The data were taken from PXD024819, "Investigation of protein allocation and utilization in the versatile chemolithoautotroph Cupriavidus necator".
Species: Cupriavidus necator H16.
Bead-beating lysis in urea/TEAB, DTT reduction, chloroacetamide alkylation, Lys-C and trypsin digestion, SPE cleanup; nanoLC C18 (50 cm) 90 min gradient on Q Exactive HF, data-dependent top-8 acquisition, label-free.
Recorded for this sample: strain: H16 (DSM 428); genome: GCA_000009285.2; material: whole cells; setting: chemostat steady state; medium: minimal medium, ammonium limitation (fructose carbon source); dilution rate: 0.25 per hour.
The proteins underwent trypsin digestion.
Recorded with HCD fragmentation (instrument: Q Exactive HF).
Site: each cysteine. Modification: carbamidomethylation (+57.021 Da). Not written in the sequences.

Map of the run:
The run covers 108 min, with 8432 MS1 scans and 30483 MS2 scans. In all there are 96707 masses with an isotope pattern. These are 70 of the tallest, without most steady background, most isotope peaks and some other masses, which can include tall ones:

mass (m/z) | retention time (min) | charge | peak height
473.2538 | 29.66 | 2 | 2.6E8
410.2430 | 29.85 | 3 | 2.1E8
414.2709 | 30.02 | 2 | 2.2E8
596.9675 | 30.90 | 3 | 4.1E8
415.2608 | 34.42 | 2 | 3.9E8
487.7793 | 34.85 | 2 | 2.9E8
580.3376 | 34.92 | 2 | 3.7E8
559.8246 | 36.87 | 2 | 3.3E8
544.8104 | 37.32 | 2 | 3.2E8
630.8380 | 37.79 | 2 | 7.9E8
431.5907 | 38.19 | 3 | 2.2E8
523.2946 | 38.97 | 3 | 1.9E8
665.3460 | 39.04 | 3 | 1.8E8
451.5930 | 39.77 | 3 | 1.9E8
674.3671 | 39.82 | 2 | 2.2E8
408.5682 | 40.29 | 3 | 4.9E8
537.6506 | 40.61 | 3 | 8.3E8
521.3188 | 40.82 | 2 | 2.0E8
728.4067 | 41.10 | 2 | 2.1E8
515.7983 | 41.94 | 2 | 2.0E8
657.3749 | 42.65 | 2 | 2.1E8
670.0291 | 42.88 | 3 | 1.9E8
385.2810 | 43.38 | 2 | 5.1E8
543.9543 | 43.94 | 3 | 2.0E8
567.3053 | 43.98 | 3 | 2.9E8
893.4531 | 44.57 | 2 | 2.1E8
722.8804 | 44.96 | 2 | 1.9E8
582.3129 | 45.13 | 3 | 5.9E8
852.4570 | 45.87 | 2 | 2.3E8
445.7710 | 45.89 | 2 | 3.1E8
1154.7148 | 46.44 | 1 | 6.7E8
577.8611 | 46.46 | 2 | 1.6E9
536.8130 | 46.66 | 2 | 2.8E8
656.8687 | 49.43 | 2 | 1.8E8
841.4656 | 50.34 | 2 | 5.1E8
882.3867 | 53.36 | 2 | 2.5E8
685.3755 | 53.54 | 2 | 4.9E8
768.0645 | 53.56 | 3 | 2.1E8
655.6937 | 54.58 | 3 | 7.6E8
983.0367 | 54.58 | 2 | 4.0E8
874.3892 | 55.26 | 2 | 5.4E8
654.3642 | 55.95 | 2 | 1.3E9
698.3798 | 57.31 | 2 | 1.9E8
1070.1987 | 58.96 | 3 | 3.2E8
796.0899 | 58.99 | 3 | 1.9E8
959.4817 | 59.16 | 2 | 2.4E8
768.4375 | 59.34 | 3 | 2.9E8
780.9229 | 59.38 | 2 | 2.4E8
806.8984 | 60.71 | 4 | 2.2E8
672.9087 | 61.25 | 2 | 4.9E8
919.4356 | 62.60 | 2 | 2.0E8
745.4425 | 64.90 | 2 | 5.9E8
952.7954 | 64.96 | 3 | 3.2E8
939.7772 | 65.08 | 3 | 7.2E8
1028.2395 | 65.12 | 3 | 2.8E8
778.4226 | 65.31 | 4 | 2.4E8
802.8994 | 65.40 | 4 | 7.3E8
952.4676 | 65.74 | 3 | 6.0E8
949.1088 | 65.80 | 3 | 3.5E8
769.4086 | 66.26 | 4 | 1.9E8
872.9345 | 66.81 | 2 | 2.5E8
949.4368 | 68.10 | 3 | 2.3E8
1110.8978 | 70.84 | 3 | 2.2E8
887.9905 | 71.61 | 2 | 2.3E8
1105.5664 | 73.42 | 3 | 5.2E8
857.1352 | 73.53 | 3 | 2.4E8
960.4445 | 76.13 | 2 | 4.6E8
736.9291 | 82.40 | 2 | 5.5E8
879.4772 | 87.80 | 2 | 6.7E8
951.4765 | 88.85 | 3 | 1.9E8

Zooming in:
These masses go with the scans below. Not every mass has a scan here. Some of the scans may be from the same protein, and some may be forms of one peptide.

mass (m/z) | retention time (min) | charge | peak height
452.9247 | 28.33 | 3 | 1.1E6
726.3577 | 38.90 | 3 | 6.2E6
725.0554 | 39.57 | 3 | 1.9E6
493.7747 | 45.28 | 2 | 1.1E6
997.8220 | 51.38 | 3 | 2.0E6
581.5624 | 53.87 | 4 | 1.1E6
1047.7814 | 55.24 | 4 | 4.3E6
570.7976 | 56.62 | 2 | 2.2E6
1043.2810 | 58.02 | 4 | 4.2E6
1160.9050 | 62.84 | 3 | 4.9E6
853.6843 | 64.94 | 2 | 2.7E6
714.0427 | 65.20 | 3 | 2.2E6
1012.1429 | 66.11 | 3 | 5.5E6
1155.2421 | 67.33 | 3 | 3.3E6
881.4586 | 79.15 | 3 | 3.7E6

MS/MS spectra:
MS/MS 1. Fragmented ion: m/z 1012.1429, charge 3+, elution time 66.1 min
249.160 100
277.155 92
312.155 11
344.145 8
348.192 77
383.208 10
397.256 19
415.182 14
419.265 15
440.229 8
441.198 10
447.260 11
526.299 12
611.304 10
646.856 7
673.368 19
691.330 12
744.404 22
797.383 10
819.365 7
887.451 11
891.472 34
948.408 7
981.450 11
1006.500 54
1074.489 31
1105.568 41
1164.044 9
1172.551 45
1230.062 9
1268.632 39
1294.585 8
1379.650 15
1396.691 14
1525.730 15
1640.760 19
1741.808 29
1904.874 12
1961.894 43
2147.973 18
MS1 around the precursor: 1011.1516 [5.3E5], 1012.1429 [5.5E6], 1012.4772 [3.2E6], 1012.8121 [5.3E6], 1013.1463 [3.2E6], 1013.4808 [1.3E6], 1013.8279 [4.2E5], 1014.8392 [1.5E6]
Peak annotations:
a2	249.160
b2	277.155
int. DPV	312.155
int. VED	344.145
b3	348.192
int. PVW	383.208
y3	397.256
int. AVED	415.182
a4	419.265
int. PVWG	440.229
int. VEDP	441.198
b4	447.260
y4	526.299
y5	673.368
b6	691.330
y6	744.404
b8	887.451
y7	891.472
y16^2	981.450
y8	1006.500
y17^2	1074.489
y9	1105.568
y19-17^2	1164.044
y19^2	1172.551
y20^2	1230.062
y10	1268.632
y21^2	1294.585
y23^2	1379.650
y11	1396.691
y12	1525.730
y13	1640.760
y14	1741.808
y15	1904.874
y16	1961.894
y17	2147.973
Candidate peptides: {"YLAVEDPVWGYTDEQYVDFAFEHLK": 0.99}
From: NAD(P)/FAD-dependent oxidoreductase (H16_A2891, Q0K7Q4)

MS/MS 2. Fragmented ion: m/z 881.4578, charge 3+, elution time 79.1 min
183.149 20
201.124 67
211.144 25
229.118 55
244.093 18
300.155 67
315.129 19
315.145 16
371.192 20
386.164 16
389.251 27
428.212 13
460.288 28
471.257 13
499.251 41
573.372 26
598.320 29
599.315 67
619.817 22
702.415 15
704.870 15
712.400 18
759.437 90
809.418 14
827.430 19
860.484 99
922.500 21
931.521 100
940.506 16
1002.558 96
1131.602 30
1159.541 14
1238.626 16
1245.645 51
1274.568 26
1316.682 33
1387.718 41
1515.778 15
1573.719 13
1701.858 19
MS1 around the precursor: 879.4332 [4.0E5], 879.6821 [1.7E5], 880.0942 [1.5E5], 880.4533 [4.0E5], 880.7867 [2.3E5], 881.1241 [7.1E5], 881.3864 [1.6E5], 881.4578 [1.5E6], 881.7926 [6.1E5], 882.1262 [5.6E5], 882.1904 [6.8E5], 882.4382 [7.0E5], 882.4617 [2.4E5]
Peak annotations:
a2	201.124
b2	229.118
int. NE	244.093
b3	300.155
int. ANE	315.129
int. WQ	315.145
b4	371.192
y3	389.251
b5	428.212
y4	460.288
a6	471.257
b6	499.251
y5	573.372
b7	598.320
y6	702.415
y7	759.437
b9-18	809.418
b9	827.430
y8	860.484
b10-18	922.500
y9	931.521
b10	940.506
y10	1002.558
y11	1131.602
y12	1245.645
y13	1316.682
y14	1387.718
y15	1515.778
y16	1701.858
Candidate peptides: {"DIAAGAVQTIWQAANEAATGELATLR with an M+1 precursor": 0.99}
From: DNA-binding protein (kfrA1, Q7WXL9)

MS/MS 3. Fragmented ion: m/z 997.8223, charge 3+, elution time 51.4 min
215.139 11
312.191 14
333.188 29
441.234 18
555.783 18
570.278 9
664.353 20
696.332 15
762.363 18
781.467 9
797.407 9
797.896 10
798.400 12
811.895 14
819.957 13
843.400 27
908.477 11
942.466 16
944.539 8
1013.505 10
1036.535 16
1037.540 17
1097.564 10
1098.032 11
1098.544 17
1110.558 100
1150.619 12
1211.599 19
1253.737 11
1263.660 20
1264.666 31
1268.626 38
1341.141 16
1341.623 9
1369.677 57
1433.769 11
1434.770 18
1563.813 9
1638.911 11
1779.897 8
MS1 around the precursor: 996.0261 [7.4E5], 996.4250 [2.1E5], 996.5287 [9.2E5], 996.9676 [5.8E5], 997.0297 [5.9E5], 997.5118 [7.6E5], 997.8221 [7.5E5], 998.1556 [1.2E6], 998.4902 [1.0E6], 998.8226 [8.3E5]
Peak annotations:
b3	312.191
y3	333.188
b4	441.234
y10^2	555.783
b5	570.278
y6	696.332
b14^2	762.363
b7	797.407
b15^2	811.895
y7	843.400
y8	942.466
y9	1013.505
y21^2	1098.032
y10	1110.558
y11	1211.599
y12	1268.626
y13	1369.677
Candidate peptides: {"TPLEENLALGHSM[Oxidation]NVTGTPAVFFTDGTR": 0.99}
From: Thiol:disulfide interchange protein (H16_A3331, Q0K6H1)
Probably co-isolated: TLSEEGINIQMISTSEIK, 2+, precursor 997.01. Ions: b2 215.139, y6 664.353, y8 908.477, y9 1036.535, y11 1263.660, y13 1433.769

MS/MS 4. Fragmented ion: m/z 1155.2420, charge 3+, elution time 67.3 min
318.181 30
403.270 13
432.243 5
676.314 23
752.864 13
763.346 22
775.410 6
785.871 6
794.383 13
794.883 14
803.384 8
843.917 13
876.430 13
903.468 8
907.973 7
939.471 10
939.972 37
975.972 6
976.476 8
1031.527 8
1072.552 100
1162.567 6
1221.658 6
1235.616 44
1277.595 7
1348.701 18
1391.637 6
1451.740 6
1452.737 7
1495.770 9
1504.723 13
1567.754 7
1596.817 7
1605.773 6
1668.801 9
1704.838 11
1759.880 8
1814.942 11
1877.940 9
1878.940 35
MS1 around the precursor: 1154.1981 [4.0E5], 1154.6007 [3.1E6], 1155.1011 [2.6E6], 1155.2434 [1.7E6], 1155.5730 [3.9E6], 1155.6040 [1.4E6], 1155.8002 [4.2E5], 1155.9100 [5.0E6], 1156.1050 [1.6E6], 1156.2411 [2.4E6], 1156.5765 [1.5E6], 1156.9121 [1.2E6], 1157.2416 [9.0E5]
Peak annotations:
y6	676.314
b12^2	752.864
y7	763.346
b6	775.410
b13-18^2	794.383
b13-17^2	794.883
b13^2	803.384
b14-18^2	843.917
y8	876.430
b7	903.468
b16-18^2	975.972
b16-18^2 iso1	976.476
b8	1031.527
y10	1072.552
b9	1162.567
y11	1235.616
b10	1277.595
y12	1348.701
b11	1391.637
y13	1495.770
b12	1504.723
y14	1596.817
b13	1605.773
b14	1704.838
y15	1759.880
Candidate peptides: {"RIEQTFQQMDNITVYTFLYPVLSPDSETK": 0.99}
From: Thiol:disulfide interchange protein (H16_A3331, Q0K6H1)

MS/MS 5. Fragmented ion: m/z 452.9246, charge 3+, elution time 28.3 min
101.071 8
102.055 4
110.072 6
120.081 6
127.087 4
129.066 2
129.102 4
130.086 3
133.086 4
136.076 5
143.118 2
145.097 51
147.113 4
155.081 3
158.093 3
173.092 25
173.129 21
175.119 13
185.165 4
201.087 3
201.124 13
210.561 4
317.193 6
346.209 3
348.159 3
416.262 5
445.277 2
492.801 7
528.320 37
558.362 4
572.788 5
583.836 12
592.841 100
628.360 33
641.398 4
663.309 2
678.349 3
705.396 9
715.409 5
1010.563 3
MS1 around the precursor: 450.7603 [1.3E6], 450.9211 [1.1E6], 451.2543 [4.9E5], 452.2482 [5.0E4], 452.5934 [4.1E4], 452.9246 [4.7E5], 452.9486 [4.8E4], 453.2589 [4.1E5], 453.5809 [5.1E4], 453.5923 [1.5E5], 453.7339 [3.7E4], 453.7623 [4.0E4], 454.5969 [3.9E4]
Peak annotations:
imm. E	102.055
a2	145.097
b2-18	155.081
y1-17	158.093
b2	173.092
y1	175.119
int. AE	201.087
y3	317.193
y4	416.262
y9^2	492.801
y10^2	528.320
y11-18^2	583.836
y11^2	592.841
y12^2	628.360
y7	715.409
Candidate peptides: {"TAEALRGELVAAR": 0.99}
From: DNA-binding protein (kfrA1, Q7WXL9)

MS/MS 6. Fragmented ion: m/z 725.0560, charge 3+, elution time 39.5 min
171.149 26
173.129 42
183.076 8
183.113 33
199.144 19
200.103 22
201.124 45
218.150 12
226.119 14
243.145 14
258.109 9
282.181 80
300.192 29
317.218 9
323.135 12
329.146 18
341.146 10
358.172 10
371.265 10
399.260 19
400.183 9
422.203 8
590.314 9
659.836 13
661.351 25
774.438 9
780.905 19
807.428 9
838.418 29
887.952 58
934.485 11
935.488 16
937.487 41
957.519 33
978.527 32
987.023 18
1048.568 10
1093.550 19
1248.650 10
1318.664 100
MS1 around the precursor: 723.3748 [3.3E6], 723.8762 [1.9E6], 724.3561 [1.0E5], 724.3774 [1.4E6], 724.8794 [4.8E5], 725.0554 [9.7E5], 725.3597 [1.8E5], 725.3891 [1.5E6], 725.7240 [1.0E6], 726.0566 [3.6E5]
Peak annotations:
int. VV-28	171.149
a2	173.129
b2-18	183.113
int. VV	199.144
b2	201.124
y2	218.150
int. PGA	226.119
int. NK	243.145
b3-18	282.181
b3	300.192
y3	317.218
int. VDN	329.146
int. PGAN[Deamidated]	341.146
int. DNK	358.172
a4	371.265
b4	399.260
y6	590.314
y14^2	659.836
y7	661.351
y8	774.438
y16^2	780.905
y17^2	838.418
y18^2	887.952
y19^2	937.487
y10	978.527
y20^2	987.023
y11	1093.550
y14	1318.664
Candidate peptides: {"VTVVVDNKPGAN[Deamidated]GFIAASDVAK": 0.99}
From: Probable extra-cytoplasmic solute receptor (H16_B0066, Q0K552)

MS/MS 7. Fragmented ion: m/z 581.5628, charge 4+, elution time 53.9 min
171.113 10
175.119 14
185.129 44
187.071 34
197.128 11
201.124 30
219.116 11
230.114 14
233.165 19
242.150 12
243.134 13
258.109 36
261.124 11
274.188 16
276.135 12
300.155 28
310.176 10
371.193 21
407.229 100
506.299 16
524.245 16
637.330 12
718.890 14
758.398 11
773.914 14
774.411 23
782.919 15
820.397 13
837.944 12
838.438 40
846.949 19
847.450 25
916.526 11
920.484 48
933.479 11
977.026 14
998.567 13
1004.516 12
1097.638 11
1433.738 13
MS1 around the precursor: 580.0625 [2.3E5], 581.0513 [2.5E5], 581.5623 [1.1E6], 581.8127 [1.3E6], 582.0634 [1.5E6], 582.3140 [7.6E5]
Peak annotations:
b2	185.129
int. GE	187.071
int. VP	197.128
b3	242.150
int. EL	243.134
int. AGE	258.109
int. PY	261.124
int. FQ	276.135
int. GEL	300.155
y2	310.176
b4	371.193
y3	407.229
y4	506.299
y12^2	718.890
y13-18^2	773.914
y13-17^2	774.411
y13^2	782.919
y14-18^2	837.944
y14-17^2	838.438
y14^2	846.949
y14^2 iso1	847.450
y15^2	920.484
y16^2	977.026
y8	998.567
y9	1097.638
Candidate peptides: {"IAGELFQQMAHVELLHVPYK": 0.99}
From: Probable extra-cytoplasmic solute receptor (H16_B0066, Q0K552)

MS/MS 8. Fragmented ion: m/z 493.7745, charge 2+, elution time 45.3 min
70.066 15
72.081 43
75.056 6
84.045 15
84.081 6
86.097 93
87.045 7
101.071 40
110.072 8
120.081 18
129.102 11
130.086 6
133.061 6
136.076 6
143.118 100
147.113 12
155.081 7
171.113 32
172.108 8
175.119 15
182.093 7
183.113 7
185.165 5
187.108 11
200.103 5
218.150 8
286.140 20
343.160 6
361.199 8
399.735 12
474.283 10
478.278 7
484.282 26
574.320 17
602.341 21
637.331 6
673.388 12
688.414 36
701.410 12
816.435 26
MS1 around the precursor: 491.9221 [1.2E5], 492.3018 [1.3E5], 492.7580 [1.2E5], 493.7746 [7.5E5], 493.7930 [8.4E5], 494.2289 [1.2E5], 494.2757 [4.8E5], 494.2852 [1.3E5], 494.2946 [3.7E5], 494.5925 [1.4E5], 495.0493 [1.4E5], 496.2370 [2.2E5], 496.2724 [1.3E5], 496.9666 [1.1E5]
Peak annotations:
imm. V	72.081
imm. Q-17	84.045
imm. L/I	86.097
imm. Q	101.071
a2	143.118
b2	171.113
y1	175.119
b3	286.140
int. DVQ	343.160
y2	361.199
y3	474.283
y4	602.341
y5	701.410
y6	816.435
Candidate peptides: {"GIDVQIWR": 0.99}
From: Response regulator (H16_A0586, Q0KE37)

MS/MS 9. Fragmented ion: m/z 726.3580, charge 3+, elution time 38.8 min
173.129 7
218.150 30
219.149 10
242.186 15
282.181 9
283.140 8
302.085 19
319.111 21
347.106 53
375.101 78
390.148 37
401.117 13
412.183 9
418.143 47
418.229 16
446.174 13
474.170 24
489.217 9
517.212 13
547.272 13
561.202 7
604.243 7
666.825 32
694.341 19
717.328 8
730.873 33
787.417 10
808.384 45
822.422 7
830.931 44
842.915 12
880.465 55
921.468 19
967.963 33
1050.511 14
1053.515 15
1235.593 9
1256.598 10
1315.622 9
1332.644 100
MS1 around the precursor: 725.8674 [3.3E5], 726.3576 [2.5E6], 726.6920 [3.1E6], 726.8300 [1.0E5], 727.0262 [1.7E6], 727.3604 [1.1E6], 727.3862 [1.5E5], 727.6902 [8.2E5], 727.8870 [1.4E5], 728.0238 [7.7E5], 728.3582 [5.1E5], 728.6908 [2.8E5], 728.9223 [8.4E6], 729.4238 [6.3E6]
Peak annotations:
y10^2	666.825
y7	921.468
y9	1235.593
y10-17	1315.622
y10	1332.644
Candidate peptides: {"QHGRHDLPWQNTRDPYR with an M+1 precursor": 0.45, "something else": 0.55}
From: Adenine DNA glycosylase (mutY, Q0KEP2), if the peptide is right

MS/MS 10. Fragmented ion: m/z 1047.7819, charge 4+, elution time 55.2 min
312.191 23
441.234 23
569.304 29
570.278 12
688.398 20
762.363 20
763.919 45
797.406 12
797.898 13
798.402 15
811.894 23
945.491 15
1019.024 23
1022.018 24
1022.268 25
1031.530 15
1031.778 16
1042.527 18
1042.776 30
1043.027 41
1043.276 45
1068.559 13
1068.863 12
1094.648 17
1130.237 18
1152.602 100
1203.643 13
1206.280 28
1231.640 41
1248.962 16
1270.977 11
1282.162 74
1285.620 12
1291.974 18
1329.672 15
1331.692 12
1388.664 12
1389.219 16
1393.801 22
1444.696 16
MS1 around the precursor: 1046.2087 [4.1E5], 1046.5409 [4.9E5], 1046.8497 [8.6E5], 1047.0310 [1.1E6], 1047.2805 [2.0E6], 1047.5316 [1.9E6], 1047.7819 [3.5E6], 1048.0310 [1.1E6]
Peak annotations:
b3	312.191
b4	441.234
b5	570.278
y6	688.398
b14^2	762.363
y15^2	763.919
b7	797.406
b7 iso1	798.402
b15^2	811.894
y9	945.491
y19^2	1019.024
prec-18^4	1042.527
prec-17^4	1042.776
prec-17^4 iso1	1043.027
prec-17^4 iso2	1043.276
y20^2	1068.559
y31^3	1068.863
y33^3	1130.237
y22^2	1152.602
y24^2	1231.640
y36^3	1248.962
y25^2	1282.162
y37^3	1291.974
y38^3	1329.672
y26^2	1331.692
Candidate peptides: {"TPLEENLALGHSM[Oxidation]NVTGTPAVFFTDGTRIPGAADVATLER with an M+3 precursor": 0.90}
From: Thiol:disulfide interchange protein (H16_A3331, Q0K6H1)

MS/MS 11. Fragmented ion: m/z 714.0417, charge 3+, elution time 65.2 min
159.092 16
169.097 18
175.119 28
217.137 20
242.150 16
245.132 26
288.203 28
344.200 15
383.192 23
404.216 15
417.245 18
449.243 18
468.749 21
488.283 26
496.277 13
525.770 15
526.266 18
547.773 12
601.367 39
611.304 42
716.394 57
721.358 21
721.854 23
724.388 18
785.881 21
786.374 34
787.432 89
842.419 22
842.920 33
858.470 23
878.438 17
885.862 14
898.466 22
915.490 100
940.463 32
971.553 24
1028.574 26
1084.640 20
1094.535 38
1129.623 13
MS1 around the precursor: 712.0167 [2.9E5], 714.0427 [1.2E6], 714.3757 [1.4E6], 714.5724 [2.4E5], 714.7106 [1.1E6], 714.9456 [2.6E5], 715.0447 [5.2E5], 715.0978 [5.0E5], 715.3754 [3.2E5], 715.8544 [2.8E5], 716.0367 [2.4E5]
Peak annotations:
b2	169.097
y1	175.119
int. LQ	242.150
y2	288.203
b4	383.192
y3	417.245
y8-18^2	449.243
y4	488.283
b5	496.277
y5	601.367
b6	611.304
y6	716.394
b7	724.388
y7	787.432
y8-17	898.466
y8	915.490
b9	940.463
y9	1028.574
b11-18	1094.535
y10	1129.623
Candidate peptides: {"PAVDLDLTDATLQADLAELR": 0.99}
From: DNA-binding protein (kfrA1, Q7WXL9)

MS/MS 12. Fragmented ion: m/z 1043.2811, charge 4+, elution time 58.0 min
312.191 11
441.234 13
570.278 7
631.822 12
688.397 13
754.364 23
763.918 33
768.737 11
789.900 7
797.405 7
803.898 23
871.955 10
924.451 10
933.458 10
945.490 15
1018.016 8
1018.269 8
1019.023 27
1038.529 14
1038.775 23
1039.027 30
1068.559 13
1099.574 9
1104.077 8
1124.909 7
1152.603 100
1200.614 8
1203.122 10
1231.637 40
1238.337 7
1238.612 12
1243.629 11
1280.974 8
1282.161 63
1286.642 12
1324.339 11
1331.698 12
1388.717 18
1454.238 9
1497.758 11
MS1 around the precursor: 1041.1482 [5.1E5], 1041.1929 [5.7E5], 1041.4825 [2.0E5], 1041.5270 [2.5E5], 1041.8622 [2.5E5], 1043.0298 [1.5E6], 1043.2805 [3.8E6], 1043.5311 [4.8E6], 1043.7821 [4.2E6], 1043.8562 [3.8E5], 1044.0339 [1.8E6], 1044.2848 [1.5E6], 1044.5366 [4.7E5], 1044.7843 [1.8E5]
Peak annotations:
b3	312.191
b4	441.234
b5	570.278
b12^2	631.822
y6	688.397
b14^2	754.364
y15^2	763.918
y22^3	768.737
b7	797.405
b15^2	803.898
y17^2	871.955
b18-18^2	924.451
b18^2	933.458
y19^2	1019.023
prec-17^4	1038.775
prec-17^4 iso1	1039.027
y20^2	1068.559
y11	1099.574
y21^2	1104.077
y33^3	1124.909
y22^2	1152.603
y35^3	1200.614
y23^2	1203.122
y24^2	1231.637
y36^3	1243.629
y25^2	1282.161
y37^3	1286.642
y38^3	1324.339
y26^2	1331.698
y27^2	1388.717
y28^2	1454.238
y29^2	1497.758
Candidate peptides: {"TPLEENLALGHSMNVTGTPAVFFTDGTRIPGAADVATLER with an M+1 precursor": 0.98}
From: Thiol:disulfide interchange protein (H16_A3331, Q0K6H1)

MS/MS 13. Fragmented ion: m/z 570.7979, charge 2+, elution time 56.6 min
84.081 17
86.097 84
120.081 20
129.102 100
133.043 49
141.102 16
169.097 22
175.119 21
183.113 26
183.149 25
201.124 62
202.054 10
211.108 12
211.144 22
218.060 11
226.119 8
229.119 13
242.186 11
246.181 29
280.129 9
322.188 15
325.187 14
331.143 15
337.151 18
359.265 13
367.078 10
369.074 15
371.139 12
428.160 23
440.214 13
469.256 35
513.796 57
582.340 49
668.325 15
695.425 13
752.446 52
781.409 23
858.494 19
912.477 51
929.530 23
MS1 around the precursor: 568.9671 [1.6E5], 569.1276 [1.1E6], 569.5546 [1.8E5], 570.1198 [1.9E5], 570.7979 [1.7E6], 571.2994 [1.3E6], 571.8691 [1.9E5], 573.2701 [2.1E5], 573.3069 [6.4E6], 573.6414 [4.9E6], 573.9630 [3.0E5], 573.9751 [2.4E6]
Peak annotations:
imm. L/I	86.097
imm. F	120.081
imm. C(cam)	133.043
y1	175.119
a2	201.124
b2-18	211.108
int. CG	218.060
b2	229.119
y2	322.188
int. CGL	331.143
b3-18	371.139
b4-18	428.160
y3	469.256
y4	582.340
y5	695.425
y6	752.446
y7	912.477
Candidate peptides: {"EVCGLLFFR": 0.99}
From: DNA-binding protein (kfrA1, Q7WXL9)

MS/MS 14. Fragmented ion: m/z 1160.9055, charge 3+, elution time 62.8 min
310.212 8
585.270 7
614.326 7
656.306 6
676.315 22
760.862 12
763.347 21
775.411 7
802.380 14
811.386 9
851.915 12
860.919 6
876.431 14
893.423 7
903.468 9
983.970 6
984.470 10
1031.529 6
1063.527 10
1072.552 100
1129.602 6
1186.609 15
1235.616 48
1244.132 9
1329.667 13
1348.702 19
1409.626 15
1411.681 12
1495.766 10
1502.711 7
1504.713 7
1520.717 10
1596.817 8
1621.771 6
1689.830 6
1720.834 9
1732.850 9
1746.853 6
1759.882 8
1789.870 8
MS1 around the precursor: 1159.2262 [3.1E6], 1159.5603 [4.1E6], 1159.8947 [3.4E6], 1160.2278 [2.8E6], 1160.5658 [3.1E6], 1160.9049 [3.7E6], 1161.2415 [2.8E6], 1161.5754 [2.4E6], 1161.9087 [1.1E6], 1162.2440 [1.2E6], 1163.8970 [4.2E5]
Peak annotations:
int. PVL	310.212
y6	676.315
b12^2	760.862
y7	763.347
b6	775.411
b13-18^2	802.380
b13^2	811.386
b14-18^2	851.915
b14^2	860.919
y8	876.431
b7	903.468
b16-18^2	983.970
b16-17^2	984.470
b8	1031.529
y10	1072.552
y11	1235.616
y12	1348.702
y13	1495.766
b12-18	1502.711
b12	1520.717
y14	1596.817
b13	1621.771
b14	1720.834
y15	1759.882
Candidate peptides: {"RIEQTFQQM[Oxidation]DNITVYTFLYPVLSPDSETK with an M+1 precursor": 0.99}
From: Thiol:disulfide interchange protein (H16_A3331, Q0K6H1)

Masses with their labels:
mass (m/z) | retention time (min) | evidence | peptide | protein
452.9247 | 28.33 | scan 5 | TAEALRGELVAAR | kfrA1
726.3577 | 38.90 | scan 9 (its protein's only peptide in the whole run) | QHGRHDLPWQNTRDPYR with an M+1 precursor (only a guess) | mutY, if the peptide is right (rests on one peptide)
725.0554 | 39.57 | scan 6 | VTVVVDNKPGAN[Deamidated]GFIAASDVAK | Probable extra-cytoplasmic solute receptor (Q0K552)
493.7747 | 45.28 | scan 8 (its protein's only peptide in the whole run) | GIDVQIWR | Response regulator (Q0KE37) (rests on one peptide)
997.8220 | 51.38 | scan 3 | TPLEENLALGHSM[Oxidation]NVTGTPAVFFTDGTR | Thiol:disulfide interchange protein (Q0K6H1)
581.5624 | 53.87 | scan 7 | IAGELFQQMAHVELLHVPYK | Probable extra-cytoplasmic solute receptor (Q0K552)
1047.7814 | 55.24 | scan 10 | TPLEENLALGHSM[Oxidation]NVTGTPAVFFTDGTRIPGAADVATLER with an M+3 precursor | Thiol:disulfide interchange protein (Q0K6H1)
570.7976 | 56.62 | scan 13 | EVCGLLFFR | kfrA1
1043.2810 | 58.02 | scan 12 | TPLEENLALGHSMNVTGTPAVFFTDGTRIPGAADVATLER with an M+1 precursor | Thiol:disulfide interchange protein (Q0K6H1)
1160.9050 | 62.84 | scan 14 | RIEQTFQQM[Oxidation]DNITVYTFLYPVLSPDSETK with an M+1 precursor | Thiol:disulfide interchange protein (Q0K6H1)
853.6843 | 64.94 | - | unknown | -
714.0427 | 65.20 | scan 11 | PAVDLDLTDATLQADLAELR | kfrA1
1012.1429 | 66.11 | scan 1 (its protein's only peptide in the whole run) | YLAVEDPVWGYTDEQYVDFAFEHLK | NAD(P)/FAD-dependent oxidoreductase (Q0K7Q4) (rests on one peptide)
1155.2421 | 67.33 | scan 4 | RIEQTFQQMDNITVYTFLYPVLSPDSETK | Thiol:disulfide interchange protein (Q0K6H1)
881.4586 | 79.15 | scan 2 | DIAAGAVQTIWQAANEAATGELATLR with an M+1 precursor | kfrA1

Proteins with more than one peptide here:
- Scans 2, 5, 11 and 13: 4 peptides of DNA-binding protein (kfrA1, Q7WXL9). These scans cover residues 2-21, 33-41, 93-118 and 244-256 of its 403 residues.
- Scans 3, 4, 10, 12 and 14: 3 peptides of Thiol:disulfide interchange protein (H16_A3331, Q0K6H1). These scans cover residues 146-174 and 206-245 of its 252 residues.
- Scans 6 and 7: 2 peptides of Probable extra-cytoplasmic solute receptor (H16_B0066, Q0K552). These scans cover residues 60-81 and 164-183 of its 321 residues.